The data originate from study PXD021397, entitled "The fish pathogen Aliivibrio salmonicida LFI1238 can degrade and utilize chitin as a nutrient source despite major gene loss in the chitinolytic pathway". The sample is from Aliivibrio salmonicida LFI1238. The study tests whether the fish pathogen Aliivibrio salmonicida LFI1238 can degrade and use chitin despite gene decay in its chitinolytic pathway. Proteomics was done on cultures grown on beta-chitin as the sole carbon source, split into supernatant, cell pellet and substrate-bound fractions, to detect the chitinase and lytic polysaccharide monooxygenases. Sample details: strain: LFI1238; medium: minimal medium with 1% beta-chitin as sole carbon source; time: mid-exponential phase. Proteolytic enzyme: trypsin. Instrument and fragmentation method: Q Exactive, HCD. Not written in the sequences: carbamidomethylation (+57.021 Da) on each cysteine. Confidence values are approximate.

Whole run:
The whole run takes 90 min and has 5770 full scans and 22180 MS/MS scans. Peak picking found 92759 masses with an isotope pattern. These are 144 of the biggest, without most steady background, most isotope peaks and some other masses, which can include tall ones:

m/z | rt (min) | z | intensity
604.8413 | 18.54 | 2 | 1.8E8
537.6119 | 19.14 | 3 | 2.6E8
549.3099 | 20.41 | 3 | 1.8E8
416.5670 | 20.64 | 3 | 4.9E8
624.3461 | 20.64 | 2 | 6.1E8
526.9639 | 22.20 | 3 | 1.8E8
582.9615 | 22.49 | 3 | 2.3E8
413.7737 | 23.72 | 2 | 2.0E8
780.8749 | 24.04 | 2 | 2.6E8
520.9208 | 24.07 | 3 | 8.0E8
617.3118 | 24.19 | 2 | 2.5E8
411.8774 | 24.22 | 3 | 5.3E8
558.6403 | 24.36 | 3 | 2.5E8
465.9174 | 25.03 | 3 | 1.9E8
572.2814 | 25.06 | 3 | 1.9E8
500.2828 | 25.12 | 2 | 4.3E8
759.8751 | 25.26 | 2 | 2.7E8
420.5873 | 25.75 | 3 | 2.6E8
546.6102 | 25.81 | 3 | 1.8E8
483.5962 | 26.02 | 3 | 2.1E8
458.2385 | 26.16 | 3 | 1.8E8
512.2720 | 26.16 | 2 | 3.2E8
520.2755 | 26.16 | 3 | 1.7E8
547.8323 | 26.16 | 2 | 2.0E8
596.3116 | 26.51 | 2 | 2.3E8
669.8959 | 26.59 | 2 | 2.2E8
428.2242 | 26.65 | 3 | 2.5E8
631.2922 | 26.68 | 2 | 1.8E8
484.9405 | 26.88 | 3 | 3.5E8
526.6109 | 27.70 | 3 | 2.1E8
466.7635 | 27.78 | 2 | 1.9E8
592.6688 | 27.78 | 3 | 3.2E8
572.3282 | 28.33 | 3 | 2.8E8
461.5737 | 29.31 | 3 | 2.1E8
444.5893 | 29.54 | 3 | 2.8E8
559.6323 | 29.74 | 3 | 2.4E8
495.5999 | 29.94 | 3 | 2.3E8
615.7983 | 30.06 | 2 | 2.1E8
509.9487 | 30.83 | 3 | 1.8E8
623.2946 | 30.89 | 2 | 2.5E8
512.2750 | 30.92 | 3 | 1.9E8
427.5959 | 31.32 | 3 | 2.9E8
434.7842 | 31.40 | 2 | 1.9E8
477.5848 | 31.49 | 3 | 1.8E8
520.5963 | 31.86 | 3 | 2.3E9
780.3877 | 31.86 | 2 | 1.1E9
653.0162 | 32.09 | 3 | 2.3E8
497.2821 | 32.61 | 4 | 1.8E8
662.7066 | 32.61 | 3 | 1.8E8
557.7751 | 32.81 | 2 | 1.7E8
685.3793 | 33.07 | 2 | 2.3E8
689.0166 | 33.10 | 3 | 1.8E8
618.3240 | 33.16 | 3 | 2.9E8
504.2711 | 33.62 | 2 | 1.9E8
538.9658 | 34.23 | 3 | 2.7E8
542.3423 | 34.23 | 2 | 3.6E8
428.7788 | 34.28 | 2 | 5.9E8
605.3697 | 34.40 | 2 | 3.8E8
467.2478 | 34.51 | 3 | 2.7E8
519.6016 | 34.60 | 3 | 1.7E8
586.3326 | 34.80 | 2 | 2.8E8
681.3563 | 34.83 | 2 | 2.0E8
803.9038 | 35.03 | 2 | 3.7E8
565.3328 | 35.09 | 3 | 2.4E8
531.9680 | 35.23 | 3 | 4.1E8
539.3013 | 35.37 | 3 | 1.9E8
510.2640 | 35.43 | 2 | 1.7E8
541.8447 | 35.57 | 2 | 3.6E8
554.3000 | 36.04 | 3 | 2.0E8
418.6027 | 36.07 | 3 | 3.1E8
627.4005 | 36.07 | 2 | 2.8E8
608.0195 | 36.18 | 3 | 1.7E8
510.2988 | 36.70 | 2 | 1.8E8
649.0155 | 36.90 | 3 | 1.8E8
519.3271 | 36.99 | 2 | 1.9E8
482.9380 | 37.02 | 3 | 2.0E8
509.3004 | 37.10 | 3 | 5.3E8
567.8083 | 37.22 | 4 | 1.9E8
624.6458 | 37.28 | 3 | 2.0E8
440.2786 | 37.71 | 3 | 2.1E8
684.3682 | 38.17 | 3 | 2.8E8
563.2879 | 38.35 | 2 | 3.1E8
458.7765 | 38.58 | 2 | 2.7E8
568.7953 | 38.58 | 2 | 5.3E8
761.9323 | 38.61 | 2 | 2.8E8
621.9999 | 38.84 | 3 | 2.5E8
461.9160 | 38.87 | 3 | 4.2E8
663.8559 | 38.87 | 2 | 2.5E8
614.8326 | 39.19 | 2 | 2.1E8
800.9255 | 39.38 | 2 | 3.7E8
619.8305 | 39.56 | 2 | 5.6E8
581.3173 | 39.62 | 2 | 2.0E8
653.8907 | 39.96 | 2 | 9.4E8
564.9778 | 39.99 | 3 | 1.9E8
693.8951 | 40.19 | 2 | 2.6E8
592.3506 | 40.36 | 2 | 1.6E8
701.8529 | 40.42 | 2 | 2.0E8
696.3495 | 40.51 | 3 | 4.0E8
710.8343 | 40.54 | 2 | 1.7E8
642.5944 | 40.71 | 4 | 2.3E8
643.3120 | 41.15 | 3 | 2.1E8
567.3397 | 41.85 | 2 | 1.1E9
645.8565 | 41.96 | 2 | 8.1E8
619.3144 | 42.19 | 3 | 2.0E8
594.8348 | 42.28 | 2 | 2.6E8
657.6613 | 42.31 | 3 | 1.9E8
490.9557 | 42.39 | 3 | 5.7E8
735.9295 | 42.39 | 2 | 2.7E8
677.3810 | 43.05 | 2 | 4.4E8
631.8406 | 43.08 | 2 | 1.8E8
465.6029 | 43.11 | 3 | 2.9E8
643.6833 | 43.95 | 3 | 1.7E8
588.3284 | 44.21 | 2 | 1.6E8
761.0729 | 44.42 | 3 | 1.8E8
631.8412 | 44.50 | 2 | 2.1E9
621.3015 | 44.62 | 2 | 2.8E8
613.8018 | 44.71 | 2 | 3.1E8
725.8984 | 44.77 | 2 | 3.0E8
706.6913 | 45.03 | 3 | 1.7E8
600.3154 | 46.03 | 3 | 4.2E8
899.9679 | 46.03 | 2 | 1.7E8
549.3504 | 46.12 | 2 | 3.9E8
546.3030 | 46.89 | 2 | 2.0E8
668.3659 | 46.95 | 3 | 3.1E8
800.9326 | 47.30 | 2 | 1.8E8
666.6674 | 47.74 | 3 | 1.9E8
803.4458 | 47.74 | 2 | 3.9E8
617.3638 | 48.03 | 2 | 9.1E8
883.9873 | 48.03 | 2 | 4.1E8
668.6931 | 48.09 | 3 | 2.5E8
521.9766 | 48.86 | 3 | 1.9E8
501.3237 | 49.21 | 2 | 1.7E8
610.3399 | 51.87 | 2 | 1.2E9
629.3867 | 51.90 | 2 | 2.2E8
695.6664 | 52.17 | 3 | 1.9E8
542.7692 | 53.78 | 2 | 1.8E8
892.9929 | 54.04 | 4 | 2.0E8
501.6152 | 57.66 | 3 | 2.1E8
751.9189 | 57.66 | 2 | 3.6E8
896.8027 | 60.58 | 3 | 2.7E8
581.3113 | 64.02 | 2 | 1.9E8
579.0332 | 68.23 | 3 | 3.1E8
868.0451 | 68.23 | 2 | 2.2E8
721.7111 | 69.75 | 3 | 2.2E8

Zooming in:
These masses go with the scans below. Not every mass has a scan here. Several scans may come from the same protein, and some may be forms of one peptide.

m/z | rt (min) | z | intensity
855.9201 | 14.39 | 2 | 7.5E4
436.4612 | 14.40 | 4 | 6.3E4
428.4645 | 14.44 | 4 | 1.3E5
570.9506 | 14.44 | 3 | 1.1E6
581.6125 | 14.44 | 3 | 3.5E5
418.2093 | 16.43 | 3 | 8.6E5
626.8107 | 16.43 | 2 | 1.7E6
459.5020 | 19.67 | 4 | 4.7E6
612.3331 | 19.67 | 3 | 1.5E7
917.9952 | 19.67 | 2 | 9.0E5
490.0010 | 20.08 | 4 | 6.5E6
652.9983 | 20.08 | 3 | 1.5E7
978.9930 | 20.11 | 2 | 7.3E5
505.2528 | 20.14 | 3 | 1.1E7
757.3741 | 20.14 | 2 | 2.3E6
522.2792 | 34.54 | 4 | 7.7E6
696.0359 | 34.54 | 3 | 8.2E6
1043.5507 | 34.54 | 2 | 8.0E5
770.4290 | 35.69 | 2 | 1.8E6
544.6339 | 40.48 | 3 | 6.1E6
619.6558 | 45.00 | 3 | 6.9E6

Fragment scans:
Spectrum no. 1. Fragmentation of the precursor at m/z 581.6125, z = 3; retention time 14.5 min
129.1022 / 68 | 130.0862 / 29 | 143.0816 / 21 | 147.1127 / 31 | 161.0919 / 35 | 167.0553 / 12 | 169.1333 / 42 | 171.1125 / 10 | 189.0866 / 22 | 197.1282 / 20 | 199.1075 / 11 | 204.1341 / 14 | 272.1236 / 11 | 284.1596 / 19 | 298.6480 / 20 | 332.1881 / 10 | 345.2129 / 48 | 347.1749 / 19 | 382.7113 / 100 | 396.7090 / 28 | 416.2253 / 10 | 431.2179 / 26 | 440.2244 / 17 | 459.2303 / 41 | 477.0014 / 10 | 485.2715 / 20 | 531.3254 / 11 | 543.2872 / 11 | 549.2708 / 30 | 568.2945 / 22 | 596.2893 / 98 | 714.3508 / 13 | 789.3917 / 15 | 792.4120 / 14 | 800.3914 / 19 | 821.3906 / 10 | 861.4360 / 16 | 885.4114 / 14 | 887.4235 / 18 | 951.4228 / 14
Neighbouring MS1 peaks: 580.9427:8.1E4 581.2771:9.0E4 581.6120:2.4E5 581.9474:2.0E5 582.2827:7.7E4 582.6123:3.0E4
Candidates:
  TSGGRHPVSPW[Dioxidation]GM[Oxidation]PTK (highly likely)
Source protein: Large ribosomal subunit protein uL2 (rplB, B6EPS8)
Marked peaks: 129.10 (y1-H2O) | 130.09 (y1-NH3) | 147.11 (y1) | 161.09 (a2) | 169.13 (int PV-CO) | 171.11 (int PT-CO) | 189.09 (b2) | 197.13 (int PV) | 199.11 (int PT) | 284.16 (int PVS) | 298.65 (b6^2) | 345.21 (y3) | 347.17 (b7^2) | 396.71 (b8^2) | 431.22 (b9-H2O^2) | 440.22 (b9^2) | 459.23 (b5) | 485.27 (y5-CH4SO) | 549.27 (y5) | 568.29 (a6) | 596.29 (b6) | 789.39 (y15-CH4SO^2) | 792.41 (b8) | 800.39 (y7-CH4SO) | 821.39 (y15^2) | 861.44 (b9-H2O) | 887.42 (y8-CH4SO) | 951.42 (y8)

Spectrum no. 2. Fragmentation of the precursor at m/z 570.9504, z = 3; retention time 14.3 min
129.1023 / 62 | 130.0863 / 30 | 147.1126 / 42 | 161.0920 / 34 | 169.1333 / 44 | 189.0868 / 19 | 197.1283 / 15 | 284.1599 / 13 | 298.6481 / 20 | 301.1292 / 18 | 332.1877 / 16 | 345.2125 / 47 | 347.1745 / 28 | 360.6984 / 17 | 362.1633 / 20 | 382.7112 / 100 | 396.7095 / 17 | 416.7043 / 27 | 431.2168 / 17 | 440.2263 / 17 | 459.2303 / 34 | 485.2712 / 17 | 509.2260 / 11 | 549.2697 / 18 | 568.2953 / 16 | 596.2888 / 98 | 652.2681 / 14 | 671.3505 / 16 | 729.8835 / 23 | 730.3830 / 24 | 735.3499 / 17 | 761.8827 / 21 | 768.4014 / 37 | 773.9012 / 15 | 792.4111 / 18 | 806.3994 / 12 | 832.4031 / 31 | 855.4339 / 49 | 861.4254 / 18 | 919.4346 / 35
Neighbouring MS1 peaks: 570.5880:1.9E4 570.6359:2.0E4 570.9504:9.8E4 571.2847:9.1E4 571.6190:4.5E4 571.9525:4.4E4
Against scan 1, the neutral mass is about 31.99 Da lighter. Recurring here: that scan's b6^2, b7^2, b8, b8^2, b9^2, y1, y3 and y5. Moved by the same mass: scan 1's y8 to 919.43.
Candidates:
  TSGGRHPVSPWGM[Oxidation]PTK (almost certain)
Source protein: Large ribosomal subunit protein uL2 (rplB, B6EPS8)
Marked peaks: 129.10 (y1-H2O) | 130.09 (y1-NH3) | 147.11 (y1) | 161.09 (a2) | 169.13 (int PV-CO) | 189.09 (b2) | 197.13 (int PV) | 284.16 (int PVS) | 298.65 (b6^2) | 345.21 (y3) | 347.17 (b7^2) | 396.71 (b8^2) | 416.70 (y7^2) | 431.22 (b9-H2O^2) | 440.23 (b9^2) | 459.23 (b5) | 485.27 (y5-CH4SO) | 549.27 (y5) | 568.30 (a6) | 596.29 (b6) | 671.35 (y6-CH4SO) | 729.88 (y14-CH4SO^2) | 730.38 (y14-CH4SO^2 iso1) | 735.35 (y6) | 761.88 (y14^2) | 768.40 (y7-CH4SO) | 792.41 (b8) | 832.40 (y7) | 855.43 (y8-CH4SO) | 861.43 (b9-H2O) | 919.43 (y8)

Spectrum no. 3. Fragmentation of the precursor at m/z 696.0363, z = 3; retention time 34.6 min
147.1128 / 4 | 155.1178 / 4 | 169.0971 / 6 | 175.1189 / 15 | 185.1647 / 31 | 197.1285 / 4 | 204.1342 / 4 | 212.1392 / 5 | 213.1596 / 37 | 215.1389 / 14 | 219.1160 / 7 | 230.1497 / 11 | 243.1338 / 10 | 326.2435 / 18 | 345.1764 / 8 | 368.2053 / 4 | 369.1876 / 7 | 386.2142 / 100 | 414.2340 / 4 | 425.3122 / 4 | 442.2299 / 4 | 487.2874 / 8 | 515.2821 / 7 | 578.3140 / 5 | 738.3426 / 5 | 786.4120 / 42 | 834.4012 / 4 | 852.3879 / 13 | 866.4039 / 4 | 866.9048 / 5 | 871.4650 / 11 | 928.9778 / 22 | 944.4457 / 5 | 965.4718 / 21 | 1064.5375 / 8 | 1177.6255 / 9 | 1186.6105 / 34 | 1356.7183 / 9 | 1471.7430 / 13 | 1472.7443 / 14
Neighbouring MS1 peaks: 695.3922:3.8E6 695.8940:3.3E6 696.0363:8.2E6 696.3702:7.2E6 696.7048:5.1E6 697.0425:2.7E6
Candidates:
  TKDGIPAIVERLEYDPNR (highly likely)
Source protein: Large ribosomal subunit protein uL2 (rplB, B6EPS8)
Marked peaks: 169.10 (int PA) | 175.12 (y1) | 185.16 (int IV-CO) | 212.14 (b2-H2O) | 213.16 (int IV) | 215.14 (int LE-CO) | 230.15 (b2) | 243.13 (int LE) | 345.18 (b3) | 368.21 (y3-H2O) | 369.19 (y3-NH3) | 386.21 (y3) | 414.23 (int KDGI) | 487.29 (a5) | 515.28 (b5) | 786.41 (y13^2) | 871.47 (y15^2) | 928.98 (y16^2)

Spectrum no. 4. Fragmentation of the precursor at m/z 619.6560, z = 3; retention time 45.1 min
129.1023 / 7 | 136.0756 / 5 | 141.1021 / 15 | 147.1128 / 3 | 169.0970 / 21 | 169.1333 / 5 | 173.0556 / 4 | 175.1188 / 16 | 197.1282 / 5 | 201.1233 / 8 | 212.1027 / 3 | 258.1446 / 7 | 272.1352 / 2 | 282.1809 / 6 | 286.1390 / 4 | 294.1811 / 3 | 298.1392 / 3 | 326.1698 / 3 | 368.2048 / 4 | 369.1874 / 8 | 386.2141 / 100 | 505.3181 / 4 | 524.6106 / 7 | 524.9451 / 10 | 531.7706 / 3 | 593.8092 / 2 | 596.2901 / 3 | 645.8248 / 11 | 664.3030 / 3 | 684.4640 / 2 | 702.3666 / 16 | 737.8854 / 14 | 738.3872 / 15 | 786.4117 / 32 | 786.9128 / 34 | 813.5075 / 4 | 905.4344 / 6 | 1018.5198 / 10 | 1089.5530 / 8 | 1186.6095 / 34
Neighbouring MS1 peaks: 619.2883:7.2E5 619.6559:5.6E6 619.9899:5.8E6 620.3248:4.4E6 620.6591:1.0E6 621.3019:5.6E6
Against scan 3, the neutral mass is about 229.14 Da lighter. Shared peaks include scan 3's y1, y3 and y13^2. Moved by the same mass: that scan's b5 to 286.14 (b3 here).
Candidates:
  DGIPAIVERLEYDPNR (almost certain)
Source protein: Large ribosomal subunit protein uL2 (rplB, B6EPS8)
Marked peaks: 136.08 (Imm-Y) | 141.10 (int PA-CO) | 169.10 (int PA) | 173.06 (b2) | 175.12 (y1) | 212.10 (int PN) | 258.14 (a3) | 272.14 (y2-NH3) | 282.18 (int IPA) | 286.14 (b3) | 368.20 (y3-H2O) | 369.19 (y3-NH3) | 386.21 (y3) | 524.61 (y13^3) | 524.95 (y13^3 iso1) | 531.77 (y8^2) | 596.29 (y9^2) | 645.82 (y10^2) | 664.30 (y5) | 702.37 (y11^2) | 737.89 (y12^2) | 738.39 (y12^2 iso1) | 786.41 (y13^2) | 786.91 (y13^2 iso1)

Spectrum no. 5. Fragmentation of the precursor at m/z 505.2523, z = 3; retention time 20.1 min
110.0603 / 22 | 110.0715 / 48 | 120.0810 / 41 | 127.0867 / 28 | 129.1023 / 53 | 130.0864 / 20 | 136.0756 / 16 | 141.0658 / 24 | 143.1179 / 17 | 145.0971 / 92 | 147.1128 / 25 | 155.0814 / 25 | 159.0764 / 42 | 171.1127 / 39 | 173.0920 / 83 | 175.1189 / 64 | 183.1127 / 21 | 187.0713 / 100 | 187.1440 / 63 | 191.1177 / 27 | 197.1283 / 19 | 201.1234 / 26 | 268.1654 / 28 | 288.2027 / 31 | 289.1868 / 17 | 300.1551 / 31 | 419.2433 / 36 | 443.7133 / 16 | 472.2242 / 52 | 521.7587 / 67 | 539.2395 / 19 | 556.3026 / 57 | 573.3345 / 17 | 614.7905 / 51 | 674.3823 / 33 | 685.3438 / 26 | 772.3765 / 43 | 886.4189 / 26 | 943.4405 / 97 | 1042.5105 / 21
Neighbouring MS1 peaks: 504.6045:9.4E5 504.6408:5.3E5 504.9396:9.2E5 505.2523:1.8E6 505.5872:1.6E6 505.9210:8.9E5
Candidates:
  ATIGEVGNSEHMLR (almost certain)
Source protein: Large ribosomal subunit protein uL2 (rplB, B6EPS8)
Marked peaks: 110.07 (Imm-H) | 143.12 (int IG-CO) | 145.10 (a2) | 155.08 (b2-H2O) | 159.08 (int GE-CO) | 171.11 (int IG) | 173.09 (b2) | 175.12 (y1) | 187.07 (int GE) | 268.17 (b3-H2O) | 288.20 (y2) | 300.16 (int IGE) | 419.24 (y3) | 443.71 (y7^2) | 472.22 (y8^2) | 521.76 (y9^2) | 556.30 (y4) | 614.79 (y11^2) | 685.34 (y5) | 772.38 (y6) | 886.42 (y7) | 943.44 (y8) | 1042.51 (y9)

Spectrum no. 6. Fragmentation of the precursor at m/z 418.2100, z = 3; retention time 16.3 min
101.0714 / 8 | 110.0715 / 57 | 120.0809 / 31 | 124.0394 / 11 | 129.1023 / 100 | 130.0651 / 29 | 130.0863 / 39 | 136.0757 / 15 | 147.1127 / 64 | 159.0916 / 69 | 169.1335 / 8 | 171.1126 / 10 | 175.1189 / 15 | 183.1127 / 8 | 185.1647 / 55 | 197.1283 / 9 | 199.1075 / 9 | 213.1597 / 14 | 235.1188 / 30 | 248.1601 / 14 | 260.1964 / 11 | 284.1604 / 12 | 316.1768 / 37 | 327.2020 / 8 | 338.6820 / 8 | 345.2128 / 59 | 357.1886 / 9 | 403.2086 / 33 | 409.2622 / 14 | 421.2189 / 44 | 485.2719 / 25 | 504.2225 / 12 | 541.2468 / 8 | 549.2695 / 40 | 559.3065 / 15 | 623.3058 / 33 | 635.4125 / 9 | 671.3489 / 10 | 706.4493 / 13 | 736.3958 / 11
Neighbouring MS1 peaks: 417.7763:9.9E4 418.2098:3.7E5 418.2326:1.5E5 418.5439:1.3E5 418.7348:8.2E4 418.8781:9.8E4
Relative to scan 2, the neutral mass is about 458.22 Da lighter. Recurring here: that scan's y1, y3 and y5.
Candidates:
  HPVSPWGM[Oxidation]PTK (almost certain)
Source protein: Large ribosomal subunit protein uL2 (rplB, B6EPS8)
Marked peaks: 110.07 (Imm-H) | 129.10 (y1-H2O) | 130.09 (y1-NH3) | 147.11 (y1) | 159.09 (Imm-W) | 169.13 (int PV-CO) | 171.11 (int PT-CO) | 197.13 (int PV) | 199.11 (int PT) | 235.12 (b2) | 248.16 (y2) | 284.16 (int PVS) | 316.18 (b3-H2O) | 327.20 (y3-H2O) | 345.21 (y3) | 403.21 (b4-H2O) | 421.22 (b4) | 485.27 (y5-CH4SO) | 549.27 (y5) | 671.35 (y6-CH4SO)

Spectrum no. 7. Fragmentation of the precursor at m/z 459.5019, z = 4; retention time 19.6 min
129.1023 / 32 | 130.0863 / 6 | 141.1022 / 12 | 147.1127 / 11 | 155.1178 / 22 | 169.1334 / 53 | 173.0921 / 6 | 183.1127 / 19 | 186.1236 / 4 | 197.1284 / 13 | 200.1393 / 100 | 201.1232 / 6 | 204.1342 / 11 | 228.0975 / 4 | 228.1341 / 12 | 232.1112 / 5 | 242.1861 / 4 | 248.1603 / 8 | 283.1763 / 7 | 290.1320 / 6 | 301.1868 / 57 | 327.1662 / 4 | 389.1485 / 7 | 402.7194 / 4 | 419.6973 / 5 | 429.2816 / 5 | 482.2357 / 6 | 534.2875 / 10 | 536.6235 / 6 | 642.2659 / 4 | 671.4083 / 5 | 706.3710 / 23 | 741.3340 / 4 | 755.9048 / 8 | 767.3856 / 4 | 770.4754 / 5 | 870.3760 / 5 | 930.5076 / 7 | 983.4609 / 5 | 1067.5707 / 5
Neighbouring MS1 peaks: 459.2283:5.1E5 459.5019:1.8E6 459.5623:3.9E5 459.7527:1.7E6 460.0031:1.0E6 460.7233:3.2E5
Candidates:
  NIPVGSTVHCVELKPGK (almost certain)
Source protein: Large ribosomal subunit protein uL2 (rplB, B6EPS8)
Marked peaks: 129.10 (y1-H2O) | 130.09 (y1-NH3) | 147.11 (y1) | 169.13 (int PV-CO) | 183.11 (int TV-H2O) | 186.12 (y2-H2O) | 197.13 (int PV) | 200.14 (a2) | 201.12 (int TV) | 204.13 (y2) | 228.13 (b2) | 242.19 (int LK) | 283.18 (y3-H2O) | 301.19 (y3) | 389.15 (int CVE) | 402.72 (y15^4) | 429.28 (y4) | 534.29 (y9^2) | 536.62 (y15^3) | 671.41 (y6) | 706.37 (y13^2) | 755.90 (y14^2) | 770.48 (y7) | 930.51 (y8) | 1067.57 (y9)

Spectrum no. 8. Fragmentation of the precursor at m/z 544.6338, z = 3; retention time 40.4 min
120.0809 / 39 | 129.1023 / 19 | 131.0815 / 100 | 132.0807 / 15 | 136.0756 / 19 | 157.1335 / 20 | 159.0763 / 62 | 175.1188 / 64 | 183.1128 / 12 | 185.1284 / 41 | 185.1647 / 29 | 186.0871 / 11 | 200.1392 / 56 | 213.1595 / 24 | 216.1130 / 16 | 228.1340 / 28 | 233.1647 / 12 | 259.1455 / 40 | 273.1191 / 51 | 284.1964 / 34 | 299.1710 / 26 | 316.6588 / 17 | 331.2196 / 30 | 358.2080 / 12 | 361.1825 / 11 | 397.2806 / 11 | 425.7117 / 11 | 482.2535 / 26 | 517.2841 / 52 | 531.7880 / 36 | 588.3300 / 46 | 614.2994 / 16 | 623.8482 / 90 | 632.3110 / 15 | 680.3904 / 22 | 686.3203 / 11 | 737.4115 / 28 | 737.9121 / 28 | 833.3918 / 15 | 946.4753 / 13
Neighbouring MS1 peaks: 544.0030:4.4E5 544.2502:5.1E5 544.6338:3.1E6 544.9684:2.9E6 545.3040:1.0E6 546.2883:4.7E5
Candidates:
  SANIALVLFADGERR (almost certain)
Source protein: Large ribosomal subunit protein uL2 (rplB, B6EPS8)
Marked peaks: 120.08 (Imm-F) | 131.08 (a2) | 157.13 (int IA-CO) | 159.08 (b2) | 175.12 (y1) | 185.13 (int IA) | 185.16 (int LV-CO) | 186.09 (int AN) | 200.14 (int NI-CO) | 213.16 (int LV) | 228.13 (int NI) | 259.15 (y4^2) | 273.12 (b3) | 284.20 (int ALV) | 299.17 (int ANI) | 316.66 (y5^2) | 331.22 (y2) | 397.28 (int IALV) | 425.71 (y7^2) | 482.25 (y8^2) | 517.28 (y4) | 531.79 (y9^2) | 588.33 (y10^2) | 614.30 (y5-H2O) | 623.85 (y11^2) | 632.31 (y5) | 680.39 (y12^2) | 686.32 (y6-NH3) | 737.41 (y13^2) | 737.91 (y13^2 iso1) | 833.39 (y7-NH3) | 946.48 (y8-NH3)

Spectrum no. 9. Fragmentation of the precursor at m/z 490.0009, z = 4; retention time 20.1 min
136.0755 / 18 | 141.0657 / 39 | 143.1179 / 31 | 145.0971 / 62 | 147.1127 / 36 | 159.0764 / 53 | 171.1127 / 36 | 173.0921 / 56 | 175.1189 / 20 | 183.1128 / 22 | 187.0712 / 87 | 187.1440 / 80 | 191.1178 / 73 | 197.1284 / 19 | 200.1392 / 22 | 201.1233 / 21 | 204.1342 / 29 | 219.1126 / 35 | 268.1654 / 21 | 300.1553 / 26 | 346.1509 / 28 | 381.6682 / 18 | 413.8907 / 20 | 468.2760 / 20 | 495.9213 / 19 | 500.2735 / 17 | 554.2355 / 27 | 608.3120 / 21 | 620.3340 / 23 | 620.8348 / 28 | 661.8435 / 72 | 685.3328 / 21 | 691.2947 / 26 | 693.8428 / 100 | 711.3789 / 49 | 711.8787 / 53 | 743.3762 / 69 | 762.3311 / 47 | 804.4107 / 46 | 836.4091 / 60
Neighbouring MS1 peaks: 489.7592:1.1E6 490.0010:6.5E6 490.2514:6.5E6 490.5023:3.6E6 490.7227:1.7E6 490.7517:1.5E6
Against scan 5, the neutral mass is about 443.24 Da heavier. The peaks in common include that scan's b2. Moved by the same mass, divided by the ion's charge: scan 5's y8^2 to 693.84 (y12^2 here), y9^2 to 743.38 (y13^2 here), y11^2 to 836.41 (y15^2 here).
Candidates:
  ATIGEVGNSEHM[Oxidation]LRELGK (highly likely)
Source protein: Large ribosomal subunit protein uL2 (rplB, B6EPS8)
Marked peaks: 145.10 (a2) | 147.11 (y1) | 173.09 (b2) | 204.13 (y2) | 268.17 (b3-H2O) | 300.16 (int IGE) | 468.28 (y8-CH4SO^2) | 495.92 (y13^3) | 500.27 (y8^2) | 608.31 (y10^2) | 661.84 (y12-CH4SO^2) | 685.33 (y12-NH3^2) | 693.84 (y12^2) | 711.38 (y13-CH4SO^2) | 711.88 (y13-CH4SO^2 iso1) | 743.38 (y13^2) | 804.41 (y15-CH4SO^2) | 836.41 (y15^2)

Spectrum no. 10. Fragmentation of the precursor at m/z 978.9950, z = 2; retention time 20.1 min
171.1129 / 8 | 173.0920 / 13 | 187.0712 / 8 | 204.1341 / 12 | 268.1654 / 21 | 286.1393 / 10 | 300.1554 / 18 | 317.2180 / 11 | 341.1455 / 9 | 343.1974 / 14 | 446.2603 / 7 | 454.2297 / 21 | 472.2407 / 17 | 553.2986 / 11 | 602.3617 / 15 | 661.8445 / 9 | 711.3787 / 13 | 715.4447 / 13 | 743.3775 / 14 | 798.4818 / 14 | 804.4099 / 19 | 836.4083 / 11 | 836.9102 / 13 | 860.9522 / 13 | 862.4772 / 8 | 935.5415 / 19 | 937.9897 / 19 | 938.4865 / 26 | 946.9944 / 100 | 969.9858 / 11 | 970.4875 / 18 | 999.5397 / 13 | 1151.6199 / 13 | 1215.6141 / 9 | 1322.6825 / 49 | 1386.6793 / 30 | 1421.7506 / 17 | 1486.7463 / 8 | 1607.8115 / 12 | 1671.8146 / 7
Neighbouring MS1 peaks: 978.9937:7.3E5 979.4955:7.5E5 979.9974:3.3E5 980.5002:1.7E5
The same neutral mass as scan 9, in a different charge state and at about the same time. Shared peaks include scan 9's b2, y2, y13^2 and y15^2.
Candidates:
  ATIGEVGNSEHM[Oxidation]LRELGK (almost certain)
Source protein: Large ribosomal subunit protein uL2 (rplB, B6EPS8)
Marked peaks: 171.11 (int IG) | 173.09 (b2) | 187.07 (int GE) | 204.13 (y2) | 268.17 (b3-H2O) | 286.14 (int GEV) | 300.16 (int IGE) | 317.22 (y3) | 343.20 (b4) | 446.26 (y4) | 454.23 (b5-H2O) | 472.24 (b5) | 553.30 (b6-H2O) | 602.36 (y5) | 711.38 (y13-CH4SO^2) | 715.44 (y6) | 743.38 (y13^2) | 798.48 (y7-CH4SO) | 804.41 (y15-CH4SO^2) | 836.41 (y15^2) | 836.91 (y15^2 iso1) | 862.48 (y7) | 935.54 (y8-CH4SO) | 946.99 (parent-CH4SO^2) | 969.99 (parent-H2O^2) | 970.49 (parent-NH3^2) | 999.54 (y8) | 1151.62 (y10-CH4SO) | 1215.61 (y10) | 1322.68 (y12-CH4SO) | 1386.68 (y12) | 1421.75 (y13-CH4SO) | 1607.81 (y15-CH4SO) | 1671.81 (y15)

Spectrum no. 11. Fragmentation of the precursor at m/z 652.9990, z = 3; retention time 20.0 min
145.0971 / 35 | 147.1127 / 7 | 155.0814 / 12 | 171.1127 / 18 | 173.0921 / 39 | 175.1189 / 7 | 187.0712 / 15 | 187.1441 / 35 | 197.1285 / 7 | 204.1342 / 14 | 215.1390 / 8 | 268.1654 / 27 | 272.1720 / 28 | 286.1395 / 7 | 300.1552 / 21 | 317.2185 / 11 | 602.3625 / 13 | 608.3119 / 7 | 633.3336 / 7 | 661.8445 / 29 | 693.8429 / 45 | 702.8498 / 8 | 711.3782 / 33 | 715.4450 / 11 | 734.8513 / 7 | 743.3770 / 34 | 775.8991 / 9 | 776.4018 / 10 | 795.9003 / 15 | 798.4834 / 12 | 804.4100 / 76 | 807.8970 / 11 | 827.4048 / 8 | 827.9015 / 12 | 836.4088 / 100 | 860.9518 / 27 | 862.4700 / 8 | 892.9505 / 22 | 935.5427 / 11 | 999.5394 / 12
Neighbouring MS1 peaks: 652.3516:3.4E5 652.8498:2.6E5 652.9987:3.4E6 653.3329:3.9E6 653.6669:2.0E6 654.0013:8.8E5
The same neutral mass as scan 10, at another charge and at about the same time. The peaks in common include that scan's b2, y2, y3, y5, y6, y8, y13^2 and y15^2.
Candidates:
  ATIGEVGNSEHM[Oxidation]LRELGK (almost certain)
Source protein: Large ribosomal subunit protein uL2 (rplB, B6EPS8)
Marked peaks: 145.10 (a2) | 147.11 (y1) | 155.08 (b2-H2O) | 171.11 (int IG) | 173.09 (b2) | 187.07 (int GE) | 187.14 (int TI-CO) | 197.13 (int TI-H2O) | 204.13 (y2) | 215.14 (int TI) | 268.17 (b3-H2O) | 286.14 (int GEV) | 300.16 (int IGE) | 317.22 (y3) | 602.36 (y5) | 608.31 (y10^2) | 661.84 (y12-CH4SO^2) | 693.84 (y12^2) | 711.38 (y13-CH4SO^2) | 715.45 (y6) | 743.38 (y13^2) | 775.90 (y14-CH4SO^2) | 776.40 (y14-CH4SO^2 iso1) | 798.48 (y7-CH4SO) | 804.41 (y15-CH4SO^2) | 807.90 (y14^2) | 827.40 (y15-H2O^2) | 827.90 (y15-NH3^2) | 836.41 (y15^2) | 860.95 (y16-CH4SO^2) | 892.95 (y16^2) | 935.54 (y8-CH4SO) | 999.54 (y8)

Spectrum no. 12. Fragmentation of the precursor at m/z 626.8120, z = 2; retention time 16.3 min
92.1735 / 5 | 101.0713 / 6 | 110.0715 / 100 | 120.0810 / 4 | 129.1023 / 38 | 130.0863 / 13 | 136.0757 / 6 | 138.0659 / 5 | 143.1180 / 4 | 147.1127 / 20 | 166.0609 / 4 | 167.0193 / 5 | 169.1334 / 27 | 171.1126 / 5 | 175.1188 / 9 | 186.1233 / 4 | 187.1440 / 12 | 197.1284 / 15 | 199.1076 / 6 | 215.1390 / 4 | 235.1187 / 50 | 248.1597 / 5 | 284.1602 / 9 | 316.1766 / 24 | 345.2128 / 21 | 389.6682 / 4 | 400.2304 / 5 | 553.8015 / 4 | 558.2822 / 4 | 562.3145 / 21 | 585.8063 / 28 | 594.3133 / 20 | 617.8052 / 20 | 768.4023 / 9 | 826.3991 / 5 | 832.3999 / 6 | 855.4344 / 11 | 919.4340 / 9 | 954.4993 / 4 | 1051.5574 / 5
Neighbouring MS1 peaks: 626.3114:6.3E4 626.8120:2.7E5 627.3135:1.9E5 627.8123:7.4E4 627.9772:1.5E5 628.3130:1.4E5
Same neutral mass as scan 6, at another charge and at about the same time. Shared peaks include scan 6's b2, y1, y2 and y3.
Candidates:
  HPVSPWGM[Oxidation]PTK (almost certain)
Source protein: Large ribosomal subunit protein uL2 (rplB, B6EPS8)
Marked peaks: 110.07 (Imm-H) | 129.10 (y1-H2O) | 130.09 (y1-NH3) | 147.11 (y1) | 169.13 (int PV-CO) | 171.11 (int PT-CO) | 197.13 (int PV) | 199.11 (int PT) | 235.12 (b2) | 248.16 (y2) | 284.16 (int PVS) | 316.18 (b3-H2O) | 345.21 (y3) | 558.28 (y10^2) | 617.81 (parent-H2O^2) | 768.40 (y7-CH4SO) | 832.40 (y7) | 855.43 (y8-CH4SO) | 919.43 (y8) | 954.50 (y9-CH4SO) | 1051.56 (y10-CH4SO)

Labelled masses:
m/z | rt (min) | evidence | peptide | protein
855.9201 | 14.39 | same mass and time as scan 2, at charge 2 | TSGGRHPVSPWGM[Oxidation]PTK | rplB
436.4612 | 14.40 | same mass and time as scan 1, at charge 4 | TSGGRHPVSPW[Dioxidation]GM[Oxidation]PTK | rplB
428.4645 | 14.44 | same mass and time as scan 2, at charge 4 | TSGGRHPVSPWGM[Oxidation]PTK | rplB
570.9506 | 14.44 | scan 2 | TSGGRHPVSPWGM[Oxidation]PTK | rplB
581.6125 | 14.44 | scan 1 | TSGGRHPVSPW[Dioxidation]GM[Oxidation]PTK | rplB
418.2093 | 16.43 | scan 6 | HPVSPWGM[Oxidation]PTK | rplB
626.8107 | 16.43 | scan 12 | HPVSPWGM[Oxidation]PTK | rplB
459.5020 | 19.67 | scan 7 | NIPVGSTVHCVELKPGK | rplB
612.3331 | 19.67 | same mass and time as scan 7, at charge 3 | NIPVGSTVHCVELKPGK | rplB
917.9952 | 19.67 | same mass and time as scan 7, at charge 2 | NIPVGSTVHCVELKPGK | rplB
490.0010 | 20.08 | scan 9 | ATIGEVGNSEHM[Oxidation]LRELGK | rplB
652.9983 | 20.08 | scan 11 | ATIGEVGNSEHM[Oxidation]LRELGK | rplB
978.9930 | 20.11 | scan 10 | ATIGEVGNSEHM[Oxidation]LRELGK | rplB
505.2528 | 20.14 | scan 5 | ATIGEVGNSEHMLR | rplB
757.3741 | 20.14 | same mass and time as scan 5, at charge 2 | ATIGEVGNSEHMLR | rplB
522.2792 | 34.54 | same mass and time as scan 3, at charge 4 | TKDGIPAIVERLEYDPNR | rplB
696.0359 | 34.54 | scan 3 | TKDGIPAIVERLEYDPNR | rplB
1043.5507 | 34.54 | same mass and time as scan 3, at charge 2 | TKDGIPAIVERLEYDPNR | rplB
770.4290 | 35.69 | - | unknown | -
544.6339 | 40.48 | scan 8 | SANIALVLFADGERR | rplB
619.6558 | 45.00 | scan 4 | DGIPAIVERLEYDPNR | rplB

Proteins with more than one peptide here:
- Scans 1, 2, 3, 4, 5, 6, 7, 8, 9, 10, 11 and 12: 8 peptides of Large ribosomal subunit protein uL2 (rplB, B6EPS8). These scans cover residues 70-102, 134-150, 190-207 and 239-254 of its 274 residues.